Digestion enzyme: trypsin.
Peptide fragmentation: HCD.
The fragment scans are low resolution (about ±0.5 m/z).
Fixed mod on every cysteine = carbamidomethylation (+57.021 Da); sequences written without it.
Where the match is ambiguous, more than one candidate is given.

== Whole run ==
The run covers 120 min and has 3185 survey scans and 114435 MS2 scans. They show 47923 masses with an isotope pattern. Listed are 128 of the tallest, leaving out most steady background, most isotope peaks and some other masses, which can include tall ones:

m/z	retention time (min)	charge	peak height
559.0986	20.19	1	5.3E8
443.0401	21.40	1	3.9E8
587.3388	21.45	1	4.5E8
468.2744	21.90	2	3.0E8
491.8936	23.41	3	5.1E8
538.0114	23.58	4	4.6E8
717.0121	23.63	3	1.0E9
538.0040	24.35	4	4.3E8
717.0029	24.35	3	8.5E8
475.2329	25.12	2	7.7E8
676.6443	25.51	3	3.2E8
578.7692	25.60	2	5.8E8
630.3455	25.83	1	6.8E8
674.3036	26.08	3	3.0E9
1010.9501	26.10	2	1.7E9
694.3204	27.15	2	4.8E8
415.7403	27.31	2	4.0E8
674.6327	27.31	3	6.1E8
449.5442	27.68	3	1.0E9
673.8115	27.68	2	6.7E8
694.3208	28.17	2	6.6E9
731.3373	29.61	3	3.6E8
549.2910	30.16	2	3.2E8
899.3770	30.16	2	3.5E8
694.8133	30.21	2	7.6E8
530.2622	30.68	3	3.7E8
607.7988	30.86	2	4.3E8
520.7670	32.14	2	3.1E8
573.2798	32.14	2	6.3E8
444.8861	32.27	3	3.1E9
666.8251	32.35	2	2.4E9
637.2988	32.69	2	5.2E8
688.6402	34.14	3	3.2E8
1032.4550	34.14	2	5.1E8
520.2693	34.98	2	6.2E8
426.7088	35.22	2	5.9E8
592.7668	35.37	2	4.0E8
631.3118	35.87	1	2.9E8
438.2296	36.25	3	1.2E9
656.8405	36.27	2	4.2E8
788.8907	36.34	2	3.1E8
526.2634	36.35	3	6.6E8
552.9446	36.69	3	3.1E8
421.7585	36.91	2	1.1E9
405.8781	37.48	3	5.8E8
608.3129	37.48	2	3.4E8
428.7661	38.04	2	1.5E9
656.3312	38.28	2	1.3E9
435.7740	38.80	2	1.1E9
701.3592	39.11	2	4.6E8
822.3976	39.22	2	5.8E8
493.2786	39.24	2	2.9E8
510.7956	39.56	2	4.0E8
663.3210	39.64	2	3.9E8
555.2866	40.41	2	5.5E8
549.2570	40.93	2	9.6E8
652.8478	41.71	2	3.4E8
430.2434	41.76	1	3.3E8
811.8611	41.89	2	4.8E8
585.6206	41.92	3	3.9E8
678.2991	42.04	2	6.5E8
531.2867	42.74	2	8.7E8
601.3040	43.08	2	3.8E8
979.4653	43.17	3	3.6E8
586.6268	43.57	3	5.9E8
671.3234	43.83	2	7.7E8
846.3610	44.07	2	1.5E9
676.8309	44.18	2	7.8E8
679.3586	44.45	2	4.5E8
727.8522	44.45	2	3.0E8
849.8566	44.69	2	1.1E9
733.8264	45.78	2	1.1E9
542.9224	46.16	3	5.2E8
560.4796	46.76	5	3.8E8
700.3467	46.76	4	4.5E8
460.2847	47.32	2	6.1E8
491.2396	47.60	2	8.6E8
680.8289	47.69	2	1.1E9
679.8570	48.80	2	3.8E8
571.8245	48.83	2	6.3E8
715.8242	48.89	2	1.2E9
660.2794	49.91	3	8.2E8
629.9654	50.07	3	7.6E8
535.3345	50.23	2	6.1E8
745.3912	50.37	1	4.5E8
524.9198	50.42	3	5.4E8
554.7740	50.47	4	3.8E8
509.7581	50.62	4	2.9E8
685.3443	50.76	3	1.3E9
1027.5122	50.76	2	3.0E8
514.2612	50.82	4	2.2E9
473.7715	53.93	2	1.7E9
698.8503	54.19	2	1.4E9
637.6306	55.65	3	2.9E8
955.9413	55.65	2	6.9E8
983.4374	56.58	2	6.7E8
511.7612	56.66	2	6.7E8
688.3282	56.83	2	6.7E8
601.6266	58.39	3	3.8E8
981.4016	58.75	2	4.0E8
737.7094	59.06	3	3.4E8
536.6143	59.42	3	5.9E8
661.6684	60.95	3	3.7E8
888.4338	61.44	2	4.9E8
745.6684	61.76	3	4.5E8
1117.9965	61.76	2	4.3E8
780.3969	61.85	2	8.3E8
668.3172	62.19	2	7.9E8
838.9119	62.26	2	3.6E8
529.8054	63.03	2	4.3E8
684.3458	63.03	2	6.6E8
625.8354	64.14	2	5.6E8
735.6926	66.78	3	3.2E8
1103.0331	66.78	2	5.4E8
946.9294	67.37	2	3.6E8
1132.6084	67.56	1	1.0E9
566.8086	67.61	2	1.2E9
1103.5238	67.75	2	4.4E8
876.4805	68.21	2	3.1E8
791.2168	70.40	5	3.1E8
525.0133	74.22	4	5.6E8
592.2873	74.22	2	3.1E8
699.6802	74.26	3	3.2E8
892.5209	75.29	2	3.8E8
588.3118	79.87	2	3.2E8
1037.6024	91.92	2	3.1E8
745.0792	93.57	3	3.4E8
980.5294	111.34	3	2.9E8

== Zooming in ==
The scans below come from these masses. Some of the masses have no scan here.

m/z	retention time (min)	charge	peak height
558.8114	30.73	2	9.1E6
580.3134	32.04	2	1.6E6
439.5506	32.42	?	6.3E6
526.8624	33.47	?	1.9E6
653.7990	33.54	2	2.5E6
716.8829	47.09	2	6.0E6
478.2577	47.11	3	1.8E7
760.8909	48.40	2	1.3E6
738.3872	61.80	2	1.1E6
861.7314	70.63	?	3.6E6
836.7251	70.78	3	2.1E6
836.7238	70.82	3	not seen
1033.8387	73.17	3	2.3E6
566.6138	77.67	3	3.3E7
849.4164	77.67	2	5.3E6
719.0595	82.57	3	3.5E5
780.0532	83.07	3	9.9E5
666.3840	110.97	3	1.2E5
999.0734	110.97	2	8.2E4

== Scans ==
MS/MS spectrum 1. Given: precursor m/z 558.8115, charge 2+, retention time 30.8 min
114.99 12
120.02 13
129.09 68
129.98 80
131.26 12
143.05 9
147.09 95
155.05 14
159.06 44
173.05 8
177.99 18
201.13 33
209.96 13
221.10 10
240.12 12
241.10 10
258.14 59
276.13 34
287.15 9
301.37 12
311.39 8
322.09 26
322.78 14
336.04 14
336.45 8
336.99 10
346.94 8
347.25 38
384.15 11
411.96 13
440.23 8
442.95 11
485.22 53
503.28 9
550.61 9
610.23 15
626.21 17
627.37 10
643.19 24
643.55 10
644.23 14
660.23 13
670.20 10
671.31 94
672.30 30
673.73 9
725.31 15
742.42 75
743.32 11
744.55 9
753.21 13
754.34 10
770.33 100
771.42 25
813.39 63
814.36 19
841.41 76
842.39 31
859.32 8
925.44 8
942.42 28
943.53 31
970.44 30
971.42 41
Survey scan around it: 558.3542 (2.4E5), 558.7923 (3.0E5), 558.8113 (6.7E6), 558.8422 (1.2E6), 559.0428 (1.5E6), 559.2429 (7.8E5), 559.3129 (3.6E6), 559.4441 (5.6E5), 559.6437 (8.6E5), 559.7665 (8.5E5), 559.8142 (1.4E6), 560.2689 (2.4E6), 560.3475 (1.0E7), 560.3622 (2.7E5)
Match: RINTWVAEK
Probability: 99%
Fragment annotation:
147.09  y1
276.13  y2
347.25  y3
384.15  b3
485.22  b4
671.31  b5
770.33  b6
841.41  b7
970.44  b8
258.14  y2-H2O
129.09  a1
942.42  y8-H2O or a8
159.06  W immonium
672.30  b5 13C
771.42  b6 13C
842.39  b7 13C

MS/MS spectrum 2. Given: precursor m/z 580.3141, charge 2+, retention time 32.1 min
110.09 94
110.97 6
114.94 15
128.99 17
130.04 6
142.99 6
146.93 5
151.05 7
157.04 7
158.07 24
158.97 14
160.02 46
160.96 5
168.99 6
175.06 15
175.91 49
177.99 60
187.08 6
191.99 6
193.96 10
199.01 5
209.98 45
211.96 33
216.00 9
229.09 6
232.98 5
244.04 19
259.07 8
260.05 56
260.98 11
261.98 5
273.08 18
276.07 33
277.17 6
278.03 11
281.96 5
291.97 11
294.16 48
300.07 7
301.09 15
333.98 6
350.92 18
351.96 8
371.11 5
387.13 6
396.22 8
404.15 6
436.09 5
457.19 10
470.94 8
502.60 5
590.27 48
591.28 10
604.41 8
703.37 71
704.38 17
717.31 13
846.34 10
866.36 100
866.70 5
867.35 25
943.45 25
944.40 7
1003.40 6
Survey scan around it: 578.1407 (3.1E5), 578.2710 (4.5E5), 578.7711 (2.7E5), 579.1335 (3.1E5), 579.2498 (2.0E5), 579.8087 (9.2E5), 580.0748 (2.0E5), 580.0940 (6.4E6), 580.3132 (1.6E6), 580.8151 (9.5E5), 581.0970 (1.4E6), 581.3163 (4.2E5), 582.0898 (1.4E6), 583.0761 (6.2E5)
Match: GVHYISVSAAR
Probability: 99%
Fragment annotation:
175.06  y1
404.15  y4
590.27  y6
703.37  y7
866.36  y8
1003.40  y9
294.16  b3
457.19  b4
158.07  y1-NH3
229.09  y2-NH3
300.07  y3-NH3
387.13  y4-NH3
276.07  b3-H2O
128.99  a2
110.09  H immonium
591.28  y6 13C
704.38  y7 13C

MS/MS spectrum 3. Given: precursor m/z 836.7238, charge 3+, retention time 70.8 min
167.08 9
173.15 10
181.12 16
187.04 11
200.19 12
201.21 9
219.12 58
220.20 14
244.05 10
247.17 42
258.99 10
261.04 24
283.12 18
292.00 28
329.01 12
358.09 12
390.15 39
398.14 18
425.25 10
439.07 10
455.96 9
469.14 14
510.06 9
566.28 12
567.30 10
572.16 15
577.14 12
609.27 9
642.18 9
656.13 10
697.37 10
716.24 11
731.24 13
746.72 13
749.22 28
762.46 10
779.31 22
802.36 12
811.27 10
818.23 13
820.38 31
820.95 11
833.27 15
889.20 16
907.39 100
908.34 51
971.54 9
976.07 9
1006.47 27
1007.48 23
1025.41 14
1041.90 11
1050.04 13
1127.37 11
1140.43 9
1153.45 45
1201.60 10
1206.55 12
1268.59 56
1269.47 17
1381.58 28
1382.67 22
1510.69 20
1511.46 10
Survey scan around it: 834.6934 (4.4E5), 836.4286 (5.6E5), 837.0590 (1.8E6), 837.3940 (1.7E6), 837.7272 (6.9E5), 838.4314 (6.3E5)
Match: VFYQAEMEELDFVSATEESRK
Probability: 99%
Fragment annotation:
390.15  y3
820.38  y7
907.39  y8
1006.47  y9
1153.45  y10
577.14  y10++
1268.59  y11
1381.58  y12
1510.69  y13
1050.04  y18++
247.17  b2
609.27  b5
1127.37  b9
802.36  y7-H2O
219.12  a2
908.34  y8 13C
1269.47  y11 13C
1382.67  y12 13C

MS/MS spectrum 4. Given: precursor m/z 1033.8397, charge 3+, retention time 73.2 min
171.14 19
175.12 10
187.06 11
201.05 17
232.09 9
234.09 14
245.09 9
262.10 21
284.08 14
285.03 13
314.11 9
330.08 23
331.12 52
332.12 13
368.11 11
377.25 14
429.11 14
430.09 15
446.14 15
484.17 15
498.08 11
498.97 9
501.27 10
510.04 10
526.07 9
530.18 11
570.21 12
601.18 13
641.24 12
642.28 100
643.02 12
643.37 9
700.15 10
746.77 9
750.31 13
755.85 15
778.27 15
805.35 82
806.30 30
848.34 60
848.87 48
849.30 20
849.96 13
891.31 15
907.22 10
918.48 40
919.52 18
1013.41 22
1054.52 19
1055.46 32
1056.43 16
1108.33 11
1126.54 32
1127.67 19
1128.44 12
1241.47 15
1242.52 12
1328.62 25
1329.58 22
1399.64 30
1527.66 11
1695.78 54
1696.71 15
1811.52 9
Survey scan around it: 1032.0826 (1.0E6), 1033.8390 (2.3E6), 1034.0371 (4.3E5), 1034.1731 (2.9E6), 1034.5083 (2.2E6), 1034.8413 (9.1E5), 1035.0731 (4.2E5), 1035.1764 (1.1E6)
Match: GLNFDVSLEVSQDPAQASDAHIYPVDVGR
Probability: 99%
Fragment annotation:
175.12  y1
232.09  y2
331.12  y3
446.14  y4
642.28  y6
805.35  y7
918.48  y8
1055.46  y9
1126.54  y10
1241.47  y11
1328.62  y12
1399.64  y13
1527.66  y14
510.04  y14+++
1695.78  y16
848.34  y16++
1013.41  y19++
171.14  b2
314.11  y3-NH3
429.11  y4-NH3
530.18  b5-NH3
755.85  y14-NH3++ or y14-H2O++
806.30  y7 13C
919.52  y8 13C
1056.43  y9 13C
1242.52  y11 13C
1329.58  y12 13C
1696.71  y16 13C

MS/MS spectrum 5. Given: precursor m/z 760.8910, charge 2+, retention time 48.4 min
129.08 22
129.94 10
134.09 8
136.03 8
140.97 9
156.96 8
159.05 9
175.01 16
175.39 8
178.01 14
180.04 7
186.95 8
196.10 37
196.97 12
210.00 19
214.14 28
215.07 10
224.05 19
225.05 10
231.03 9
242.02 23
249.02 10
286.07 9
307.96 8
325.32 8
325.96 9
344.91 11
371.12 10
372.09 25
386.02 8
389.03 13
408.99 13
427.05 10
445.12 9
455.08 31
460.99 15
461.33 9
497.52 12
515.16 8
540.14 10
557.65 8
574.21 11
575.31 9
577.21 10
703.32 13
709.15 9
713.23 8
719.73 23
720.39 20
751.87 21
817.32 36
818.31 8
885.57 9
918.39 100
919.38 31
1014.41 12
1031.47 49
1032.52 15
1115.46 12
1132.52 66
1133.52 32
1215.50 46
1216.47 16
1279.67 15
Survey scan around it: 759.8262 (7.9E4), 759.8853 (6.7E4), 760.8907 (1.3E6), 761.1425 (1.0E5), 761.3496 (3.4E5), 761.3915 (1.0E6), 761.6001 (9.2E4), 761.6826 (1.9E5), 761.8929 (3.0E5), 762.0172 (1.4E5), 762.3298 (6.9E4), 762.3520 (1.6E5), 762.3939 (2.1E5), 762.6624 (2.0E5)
Match: QLM[+15.9949]TLTNELSQAR
Probability: 99%
Fragment annotation:
175.01  y1
574.21  y5
703.32  y6
817.32  y7
918.39  y8
1031.47  y9
1132.52  y10
1279.67  y11
242.02  b2
389.03  b3
156.96  y1-H2O
1014.41  y9-NH3
1115.46  y10-NH3
224.05  b2-H2O
371.12  b3-H2O
372.09  b3-NH3
214.14  a2
751.87  parent-H2O++
919.38  y8 13C
1032.52  y9 13C
1133.52  y10 13C

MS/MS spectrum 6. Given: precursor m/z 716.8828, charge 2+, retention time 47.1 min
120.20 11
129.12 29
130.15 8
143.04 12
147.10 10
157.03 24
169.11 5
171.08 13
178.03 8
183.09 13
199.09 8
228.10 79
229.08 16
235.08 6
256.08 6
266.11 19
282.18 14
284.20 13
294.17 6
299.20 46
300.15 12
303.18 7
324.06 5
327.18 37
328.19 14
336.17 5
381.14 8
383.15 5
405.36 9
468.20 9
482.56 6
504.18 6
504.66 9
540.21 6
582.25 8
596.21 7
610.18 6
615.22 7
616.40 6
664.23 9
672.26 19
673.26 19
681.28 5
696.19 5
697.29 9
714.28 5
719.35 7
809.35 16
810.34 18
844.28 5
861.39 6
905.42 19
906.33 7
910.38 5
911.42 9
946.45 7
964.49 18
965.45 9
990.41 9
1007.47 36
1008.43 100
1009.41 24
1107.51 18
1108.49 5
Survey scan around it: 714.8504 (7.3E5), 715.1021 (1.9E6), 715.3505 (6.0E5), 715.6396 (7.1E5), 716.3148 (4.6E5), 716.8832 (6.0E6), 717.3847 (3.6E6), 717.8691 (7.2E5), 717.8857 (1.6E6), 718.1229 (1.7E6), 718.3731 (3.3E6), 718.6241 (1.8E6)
Match: VGAVVPTHGFSSFK
Probability: 99%
Fragment annotation:
147.10  y1
294.17  y2
381.14  y3
468.20  y4
615.22  y5
672.26  y6
809.35  y7
405.36  y7++
910.38  y8
1007.47  y9
504.18  y9++
157.03  b2
228.10  b3
327.18  b4
990.41  y9-NH3
299.20  a4
129.12  a2 or y1-H2O

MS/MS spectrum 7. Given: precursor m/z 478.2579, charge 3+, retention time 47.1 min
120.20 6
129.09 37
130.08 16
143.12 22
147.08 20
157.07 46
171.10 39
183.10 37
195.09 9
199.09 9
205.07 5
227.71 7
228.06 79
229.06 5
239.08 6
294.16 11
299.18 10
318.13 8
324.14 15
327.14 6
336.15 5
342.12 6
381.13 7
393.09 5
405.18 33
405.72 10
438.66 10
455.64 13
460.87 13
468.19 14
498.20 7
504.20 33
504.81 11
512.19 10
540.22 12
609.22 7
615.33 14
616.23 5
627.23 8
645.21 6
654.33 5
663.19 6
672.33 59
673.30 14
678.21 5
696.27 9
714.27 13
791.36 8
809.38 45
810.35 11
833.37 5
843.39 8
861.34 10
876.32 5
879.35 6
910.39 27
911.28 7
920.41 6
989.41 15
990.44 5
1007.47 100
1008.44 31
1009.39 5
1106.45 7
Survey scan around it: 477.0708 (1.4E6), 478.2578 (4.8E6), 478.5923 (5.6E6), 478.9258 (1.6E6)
Same neutral mass as scan 6, at another charge and at about the same time. Shared peaks include scan 6's y4, y5, y6, y7, y7++, y8, y9 and y9++.
Match: VGAVVPTHGFSSFK
Probability: 99%
Fragment annotation:
147.08  y1
294.16  y2
468.19  y4
615.33  y5
672.33  y6
809.38  y7
405.18  y7++
910.39  y8
455.64  y8++
1007.47  y9
504.20  y9++
1106.45  y10
157.07  b2
228.06  b3
327.14  b4
654.33  y6-H2O
791.36  y7-H2O
299.18  a4
129.09  a2 or y1-H2O
120.20  F immonium
616.23  y5 13C
673.30  y6 13C
810.35  y7 13C
911.28  y8 13C
1008.44  y9 13C

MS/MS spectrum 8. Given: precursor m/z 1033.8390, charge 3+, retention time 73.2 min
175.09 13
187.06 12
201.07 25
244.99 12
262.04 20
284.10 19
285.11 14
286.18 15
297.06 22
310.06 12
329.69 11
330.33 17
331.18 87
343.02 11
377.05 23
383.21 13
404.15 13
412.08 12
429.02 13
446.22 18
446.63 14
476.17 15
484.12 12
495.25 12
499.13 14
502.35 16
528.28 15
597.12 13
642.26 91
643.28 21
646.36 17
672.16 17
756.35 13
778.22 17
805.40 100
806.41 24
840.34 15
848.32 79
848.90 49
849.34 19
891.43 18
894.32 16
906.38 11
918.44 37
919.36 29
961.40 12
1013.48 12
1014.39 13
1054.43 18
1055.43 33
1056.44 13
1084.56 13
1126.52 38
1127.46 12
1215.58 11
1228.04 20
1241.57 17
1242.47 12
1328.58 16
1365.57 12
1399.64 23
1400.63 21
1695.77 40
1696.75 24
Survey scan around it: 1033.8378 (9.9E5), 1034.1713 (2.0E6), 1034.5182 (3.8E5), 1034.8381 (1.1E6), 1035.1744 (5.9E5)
Same precursor as scan 4 and at about the same time. Recurring here: that scan's y9, y10, y11, y12, y13, y16, y16++ and y19++.
Match: GLNFDVSLEVSQDPAQASDAHIYPVDVGR
Probability: 99%
Fragment annotation:
175.09  y1
331.18  y3
446.22  y4
642.26  y6
805.40  y7
918.44  y8
1055.43  y9
1126.52  y10
1241.57  y11
1328.58  y12
1399.64  y13
1695.77  y16
848.32  y16++
906.38  y17++
1013.48  y19++
1228.04  y23++
646.36  b6
404.15  a4
528.28  y9++ or y5-NH3
643.28  y6 13C
806.41  y7 13C
1242.47  y11 13C
1400.63  y13 13C
1696.75  y16 13C

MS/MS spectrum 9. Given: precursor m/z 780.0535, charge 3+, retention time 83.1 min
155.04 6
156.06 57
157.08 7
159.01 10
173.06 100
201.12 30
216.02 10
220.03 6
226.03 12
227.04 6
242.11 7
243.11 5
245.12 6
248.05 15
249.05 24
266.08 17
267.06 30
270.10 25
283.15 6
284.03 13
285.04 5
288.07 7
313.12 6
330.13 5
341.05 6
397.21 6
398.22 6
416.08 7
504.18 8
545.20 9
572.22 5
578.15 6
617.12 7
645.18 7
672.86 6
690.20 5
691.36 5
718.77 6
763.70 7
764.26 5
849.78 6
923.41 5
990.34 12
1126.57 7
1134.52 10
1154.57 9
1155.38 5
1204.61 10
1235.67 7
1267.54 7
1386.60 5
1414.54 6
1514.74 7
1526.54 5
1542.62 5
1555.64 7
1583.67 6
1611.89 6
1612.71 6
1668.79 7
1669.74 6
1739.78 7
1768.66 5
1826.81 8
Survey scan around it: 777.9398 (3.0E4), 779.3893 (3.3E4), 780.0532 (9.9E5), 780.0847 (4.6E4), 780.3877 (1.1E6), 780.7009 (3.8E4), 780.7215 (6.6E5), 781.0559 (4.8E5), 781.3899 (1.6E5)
Match: SLSAGPQFCADRPFLFFIQH
Probability: 99%
Fragment annotation:
156.06  y1
284.03  y2
397.21  y3
691.36  y5
1204.61  y9
990.34  y16++
201.12  b2
288.07  b3
416.08  b5
1134.52  b11
266.08  y2-H2O
267.06  y2-NH3
270.10  b3-H2O
341.05  b4-H2O
173.06  a2

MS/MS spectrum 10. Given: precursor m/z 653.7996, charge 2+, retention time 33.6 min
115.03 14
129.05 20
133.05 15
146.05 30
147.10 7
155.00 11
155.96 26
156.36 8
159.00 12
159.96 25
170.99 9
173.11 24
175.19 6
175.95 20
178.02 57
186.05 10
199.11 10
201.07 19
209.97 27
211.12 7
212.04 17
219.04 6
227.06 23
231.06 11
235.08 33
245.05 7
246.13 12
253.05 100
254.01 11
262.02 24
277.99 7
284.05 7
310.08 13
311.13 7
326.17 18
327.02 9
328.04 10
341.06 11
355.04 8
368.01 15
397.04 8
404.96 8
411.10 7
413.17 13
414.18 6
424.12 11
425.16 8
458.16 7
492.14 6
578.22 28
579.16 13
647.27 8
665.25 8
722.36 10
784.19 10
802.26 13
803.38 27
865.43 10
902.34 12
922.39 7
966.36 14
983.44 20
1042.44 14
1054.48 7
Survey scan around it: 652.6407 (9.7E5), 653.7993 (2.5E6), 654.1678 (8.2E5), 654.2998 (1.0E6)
Match: GGPETEASPLDPH
Probability: 99%
Fragment annotation:
155.96  y1
253.05  y2
368.01  y3
578.22  y5
665.25  y6
865.43  y8
966.36  y9
115.03  b2
212.04  b3
341.06  b4
1054.48  b11
235.08  y2-H2O
647.27  y6-H2O
424.12  b5-H2O
922.39  b10-NH3
579.16  y5 13C

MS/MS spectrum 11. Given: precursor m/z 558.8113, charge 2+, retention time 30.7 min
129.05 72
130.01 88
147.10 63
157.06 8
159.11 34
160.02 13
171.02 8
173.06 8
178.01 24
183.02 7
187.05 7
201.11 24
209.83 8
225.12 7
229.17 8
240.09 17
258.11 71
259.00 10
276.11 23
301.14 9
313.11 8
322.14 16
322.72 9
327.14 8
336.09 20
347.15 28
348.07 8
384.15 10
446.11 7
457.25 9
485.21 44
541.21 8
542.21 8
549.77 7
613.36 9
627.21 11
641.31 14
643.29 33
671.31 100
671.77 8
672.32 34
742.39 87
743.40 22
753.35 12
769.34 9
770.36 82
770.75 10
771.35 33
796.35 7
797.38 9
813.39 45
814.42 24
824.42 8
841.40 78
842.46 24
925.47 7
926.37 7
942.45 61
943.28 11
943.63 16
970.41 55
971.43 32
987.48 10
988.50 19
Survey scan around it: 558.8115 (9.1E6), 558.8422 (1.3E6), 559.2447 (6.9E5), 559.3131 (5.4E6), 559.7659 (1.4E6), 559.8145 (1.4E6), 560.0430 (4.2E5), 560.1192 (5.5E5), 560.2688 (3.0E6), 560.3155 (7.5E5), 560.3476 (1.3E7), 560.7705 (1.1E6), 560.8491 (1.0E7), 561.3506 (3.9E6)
Same precursor as scan 1 and at about the same time. Shared peaks include scan 1's b4, b5, b6, b7, b8, y1, y2 and y3.
Match: RINTWVAEK
Probability: 99%
Fragment annotation:
147.10  y1
276.11  y2
347.15  y3
446.11  y4
384.15  b3
485.21  b4
671.31  b5
336.09  b5++
770.36  b6
841.40  b7
970.41  b8
258.11  y2-H2O
753.35  b6-NH3
824.42  b7-NH3
457.25  a4
129.05  a1 or y1-H2O
549.77  parent-H2O++
159.11  W immonium
842.46  b7 13C
971.43  b8 13C

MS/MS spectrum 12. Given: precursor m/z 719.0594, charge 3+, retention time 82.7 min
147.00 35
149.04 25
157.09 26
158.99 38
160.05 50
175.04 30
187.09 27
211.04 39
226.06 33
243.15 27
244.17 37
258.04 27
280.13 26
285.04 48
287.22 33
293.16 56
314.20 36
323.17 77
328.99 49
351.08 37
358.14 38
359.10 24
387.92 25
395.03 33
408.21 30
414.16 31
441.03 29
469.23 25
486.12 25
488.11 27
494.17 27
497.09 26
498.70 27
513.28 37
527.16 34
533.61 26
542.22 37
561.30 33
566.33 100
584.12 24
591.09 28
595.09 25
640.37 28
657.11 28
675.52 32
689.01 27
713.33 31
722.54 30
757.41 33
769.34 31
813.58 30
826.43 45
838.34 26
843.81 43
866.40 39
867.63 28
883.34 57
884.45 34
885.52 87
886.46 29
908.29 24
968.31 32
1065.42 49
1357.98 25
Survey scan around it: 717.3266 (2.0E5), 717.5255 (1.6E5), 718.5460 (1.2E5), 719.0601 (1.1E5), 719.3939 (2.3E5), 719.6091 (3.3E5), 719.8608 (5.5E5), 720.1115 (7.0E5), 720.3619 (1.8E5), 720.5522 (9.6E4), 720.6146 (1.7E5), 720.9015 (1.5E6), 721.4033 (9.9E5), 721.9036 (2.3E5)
Match: CPATEPLGGLSVFIFPPKPK
Probability: 99%
Fragment annotation:
147.00  y1
244.17  y2
469.23  y4
566.33  y5
826.43  y7
258.04  b2
328.99  b3
280.13  b5++
769.34  b7
883.34  b9
498.70  b10++
542.22  b11++
843.81  b16++
226.06  y2-H2O
884.45  b9 13C

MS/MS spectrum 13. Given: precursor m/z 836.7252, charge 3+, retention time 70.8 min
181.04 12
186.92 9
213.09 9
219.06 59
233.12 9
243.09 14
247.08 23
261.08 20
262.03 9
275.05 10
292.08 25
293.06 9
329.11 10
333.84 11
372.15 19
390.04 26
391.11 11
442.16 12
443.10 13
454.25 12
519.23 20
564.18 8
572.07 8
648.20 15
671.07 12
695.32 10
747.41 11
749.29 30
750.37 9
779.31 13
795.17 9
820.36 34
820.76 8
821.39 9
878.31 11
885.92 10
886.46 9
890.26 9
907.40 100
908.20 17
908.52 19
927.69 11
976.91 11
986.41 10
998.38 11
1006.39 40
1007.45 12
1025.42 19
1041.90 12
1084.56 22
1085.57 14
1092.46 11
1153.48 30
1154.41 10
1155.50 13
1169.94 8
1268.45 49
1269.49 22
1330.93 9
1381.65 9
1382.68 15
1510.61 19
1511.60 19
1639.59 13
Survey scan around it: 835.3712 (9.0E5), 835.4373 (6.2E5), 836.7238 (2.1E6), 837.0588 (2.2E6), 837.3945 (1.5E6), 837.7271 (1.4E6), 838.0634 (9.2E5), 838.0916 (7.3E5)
Same precursor as scan 3 and at about the same time. The peaks in common include scan 3's y3, y7, y8, y9, y10, y11, y12 and y13.
Match: VFYQAEMEELDFVSATEESRK
Probability: 99%
Fragment annotation:
390.04  y3
519.23  y4
648.20  y5
749.29  y6
820.36  y7
907.40  y8
454.25  y8++
1006.39  y9
1153.48  y10
1268.45  y11
1381.65  y12
1510.61  y13
1639.59  y14
820.76  y14++
885.92  y15++
247.08  b2
998.38  b8
372.15  y3-H2O
976.91  y17-H2O++
219.06  a2
986.41  y17++ or b17-H2O++
750.37  y6 13C
908.20  y8 13C
1007.45  y9 13C
1154.41  y10 13C
1269.49  y11 13C
1511.60  y13 13C

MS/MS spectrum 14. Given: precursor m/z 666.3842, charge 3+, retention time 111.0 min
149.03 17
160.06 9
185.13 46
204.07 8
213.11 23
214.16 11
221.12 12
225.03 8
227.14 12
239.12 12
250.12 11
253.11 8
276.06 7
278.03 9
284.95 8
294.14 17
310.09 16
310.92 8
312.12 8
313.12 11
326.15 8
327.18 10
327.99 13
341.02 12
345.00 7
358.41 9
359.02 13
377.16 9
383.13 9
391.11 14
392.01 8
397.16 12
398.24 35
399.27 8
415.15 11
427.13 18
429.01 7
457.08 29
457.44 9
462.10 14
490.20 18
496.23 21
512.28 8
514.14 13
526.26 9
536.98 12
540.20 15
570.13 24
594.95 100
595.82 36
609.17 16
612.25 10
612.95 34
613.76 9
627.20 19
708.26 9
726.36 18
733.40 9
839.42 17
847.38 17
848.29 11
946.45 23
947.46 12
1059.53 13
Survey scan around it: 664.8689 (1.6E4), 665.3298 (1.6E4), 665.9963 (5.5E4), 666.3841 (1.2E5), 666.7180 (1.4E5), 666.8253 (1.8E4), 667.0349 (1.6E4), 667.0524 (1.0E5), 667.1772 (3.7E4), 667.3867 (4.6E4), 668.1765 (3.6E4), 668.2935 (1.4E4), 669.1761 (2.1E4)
Match: VLSPETVLVLVNYIYFK
Probability: 99%
Fragment annotation:
294.14  y2
457.08  y3
570.13  y4
733.40  y5
847.38  y6
946.45  y7
1059.53  y8
213.11  b2
397.16  b4
526.26  b5
627.20  b6
726.36  b7
839.42  b8
276.06  y2-H2O
185.13  a2
848.29  y6 13C
947.46  y7 13C

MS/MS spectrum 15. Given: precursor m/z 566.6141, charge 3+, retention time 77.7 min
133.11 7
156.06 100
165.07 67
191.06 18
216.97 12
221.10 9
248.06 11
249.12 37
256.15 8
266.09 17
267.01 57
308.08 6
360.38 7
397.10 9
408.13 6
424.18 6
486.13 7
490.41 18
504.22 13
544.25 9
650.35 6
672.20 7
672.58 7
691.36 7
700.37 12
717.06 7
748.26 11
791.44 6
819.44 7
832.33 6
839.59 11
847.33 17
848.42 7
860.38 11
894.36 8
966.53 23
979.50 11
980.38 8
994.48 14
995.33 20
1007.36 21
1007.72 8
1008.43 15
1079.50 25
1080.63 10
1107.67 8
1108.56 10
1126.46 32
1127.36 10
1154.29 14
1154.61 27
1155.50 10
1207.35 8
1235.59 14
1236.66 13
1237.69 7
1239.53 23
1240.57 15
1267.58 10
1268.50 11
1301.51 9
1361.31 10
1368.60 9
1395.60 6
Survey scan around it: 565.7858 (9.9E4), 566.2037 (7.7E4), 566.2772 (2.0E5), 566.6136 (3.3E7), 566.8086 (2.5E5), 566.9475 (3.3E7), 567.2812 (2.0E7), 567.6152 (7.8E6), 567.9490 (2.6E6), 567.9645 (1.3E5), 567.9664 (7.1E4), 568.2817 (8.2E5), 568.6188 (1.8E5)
Against scan 9, this peptide measures about 640.32 Da lighter. Shared peaks include that scan's y1, y3 and y5.
Match: FCADRPFLFFIQH
Probability: 99%
Fragment annotation:
156.06  y1
397.10  y3
544.25  y4
691.36  y5
308.08  b2
650.35  b5
894.36  b7
1007.36  b8
504.22  b8++
1154.61  b9
1301.51  b10
266.09  y2-H2O
267.01  y2-NH3
1155.50  b9 13C

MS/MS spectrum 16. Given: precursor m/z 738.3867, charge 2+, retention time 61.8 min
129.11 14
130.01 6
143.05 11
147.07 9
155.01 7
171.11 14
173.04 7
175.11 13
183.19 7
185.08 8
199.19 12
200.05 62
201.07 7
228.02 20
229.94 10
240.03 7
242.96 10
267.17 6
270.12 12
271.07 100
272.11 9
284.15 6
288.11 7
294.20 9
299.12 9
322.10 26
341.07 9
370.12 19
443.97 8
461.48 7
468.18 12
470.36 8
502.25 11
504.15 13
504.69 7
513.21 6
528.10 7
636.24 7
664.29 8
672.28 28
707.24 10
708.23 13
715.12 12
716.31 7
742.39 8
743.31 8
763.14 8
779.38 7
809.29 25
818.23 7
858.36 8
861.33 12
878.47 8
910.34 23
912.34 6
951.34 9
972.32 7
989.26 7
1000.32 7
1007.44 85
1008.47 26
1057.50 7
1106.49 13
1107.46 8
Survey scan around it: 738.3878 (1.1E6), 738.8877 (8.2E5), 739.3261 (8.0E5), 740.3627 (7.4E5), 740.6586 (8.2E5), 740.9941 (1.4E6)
Compared with scan 7, the neutral mass is about 43.01 Da heavier. Shared peaks include that scan's y2, y4, y6, y7, y8, y9, y9++ and y10. Shifted by that mass: that scan's b2 to 200.05, b3 to 271.07, b4 to 370.12.
Match: [+43.0058]-VGAVVPTHGFSSFK
Probability: 85%
Fragment annotation:
147.07  y1
294.20  y2
468.18  y4
672.28  y6
809.29  y7
910.34  y8
1007.44  y9
504.15  y9++
1106.49  y10
143.05  b1
200.05  b2
271.07  b3
370.12  b4
861.33  b9
1008.47  b10
129.11  y1-H2O
242.96  a3
1107.46  y10 13C

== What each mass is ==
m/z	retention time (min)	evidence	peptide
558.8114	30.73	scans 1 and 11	RINTWVAEK
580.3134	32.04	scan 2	GVHYISVSAAR
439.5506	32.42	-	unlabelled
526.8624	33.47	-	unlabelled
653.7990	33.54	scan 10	GGPETEASPLDPH
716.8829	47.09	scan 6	VGAVVPTHGFSSFK
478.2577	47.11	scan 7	VGAVVPTHGFSSFK
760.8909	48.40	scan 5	QLM[+15.9949]TLTNELSQAR
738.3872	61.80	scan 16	[+43.0058]-VGAVVPTHGFSSFK
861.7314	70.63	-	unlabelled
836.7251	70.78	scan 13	VFYQAEMEELDFVSATEESRK
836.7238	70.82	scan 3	VFYQAEMEELDFVSATEESRK
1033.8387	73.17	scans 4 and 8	GLNFDVSLEVSQDPAQASDAHIYPVDVGR
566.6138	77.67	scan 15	FCADRPFLFFIQH
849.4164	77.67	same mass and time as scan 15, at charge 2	FCADRPFLFFIQH
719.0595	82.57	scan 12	CPATEPLGGLSVFIFPPKPK
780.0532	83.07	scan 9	SLSAGPQFCADRPFLFFIQH
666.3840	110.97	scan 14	VLSPETVLVLVNYIYFK
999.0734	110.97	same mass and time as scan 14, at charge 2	VLSPETVLVLVNYIYFK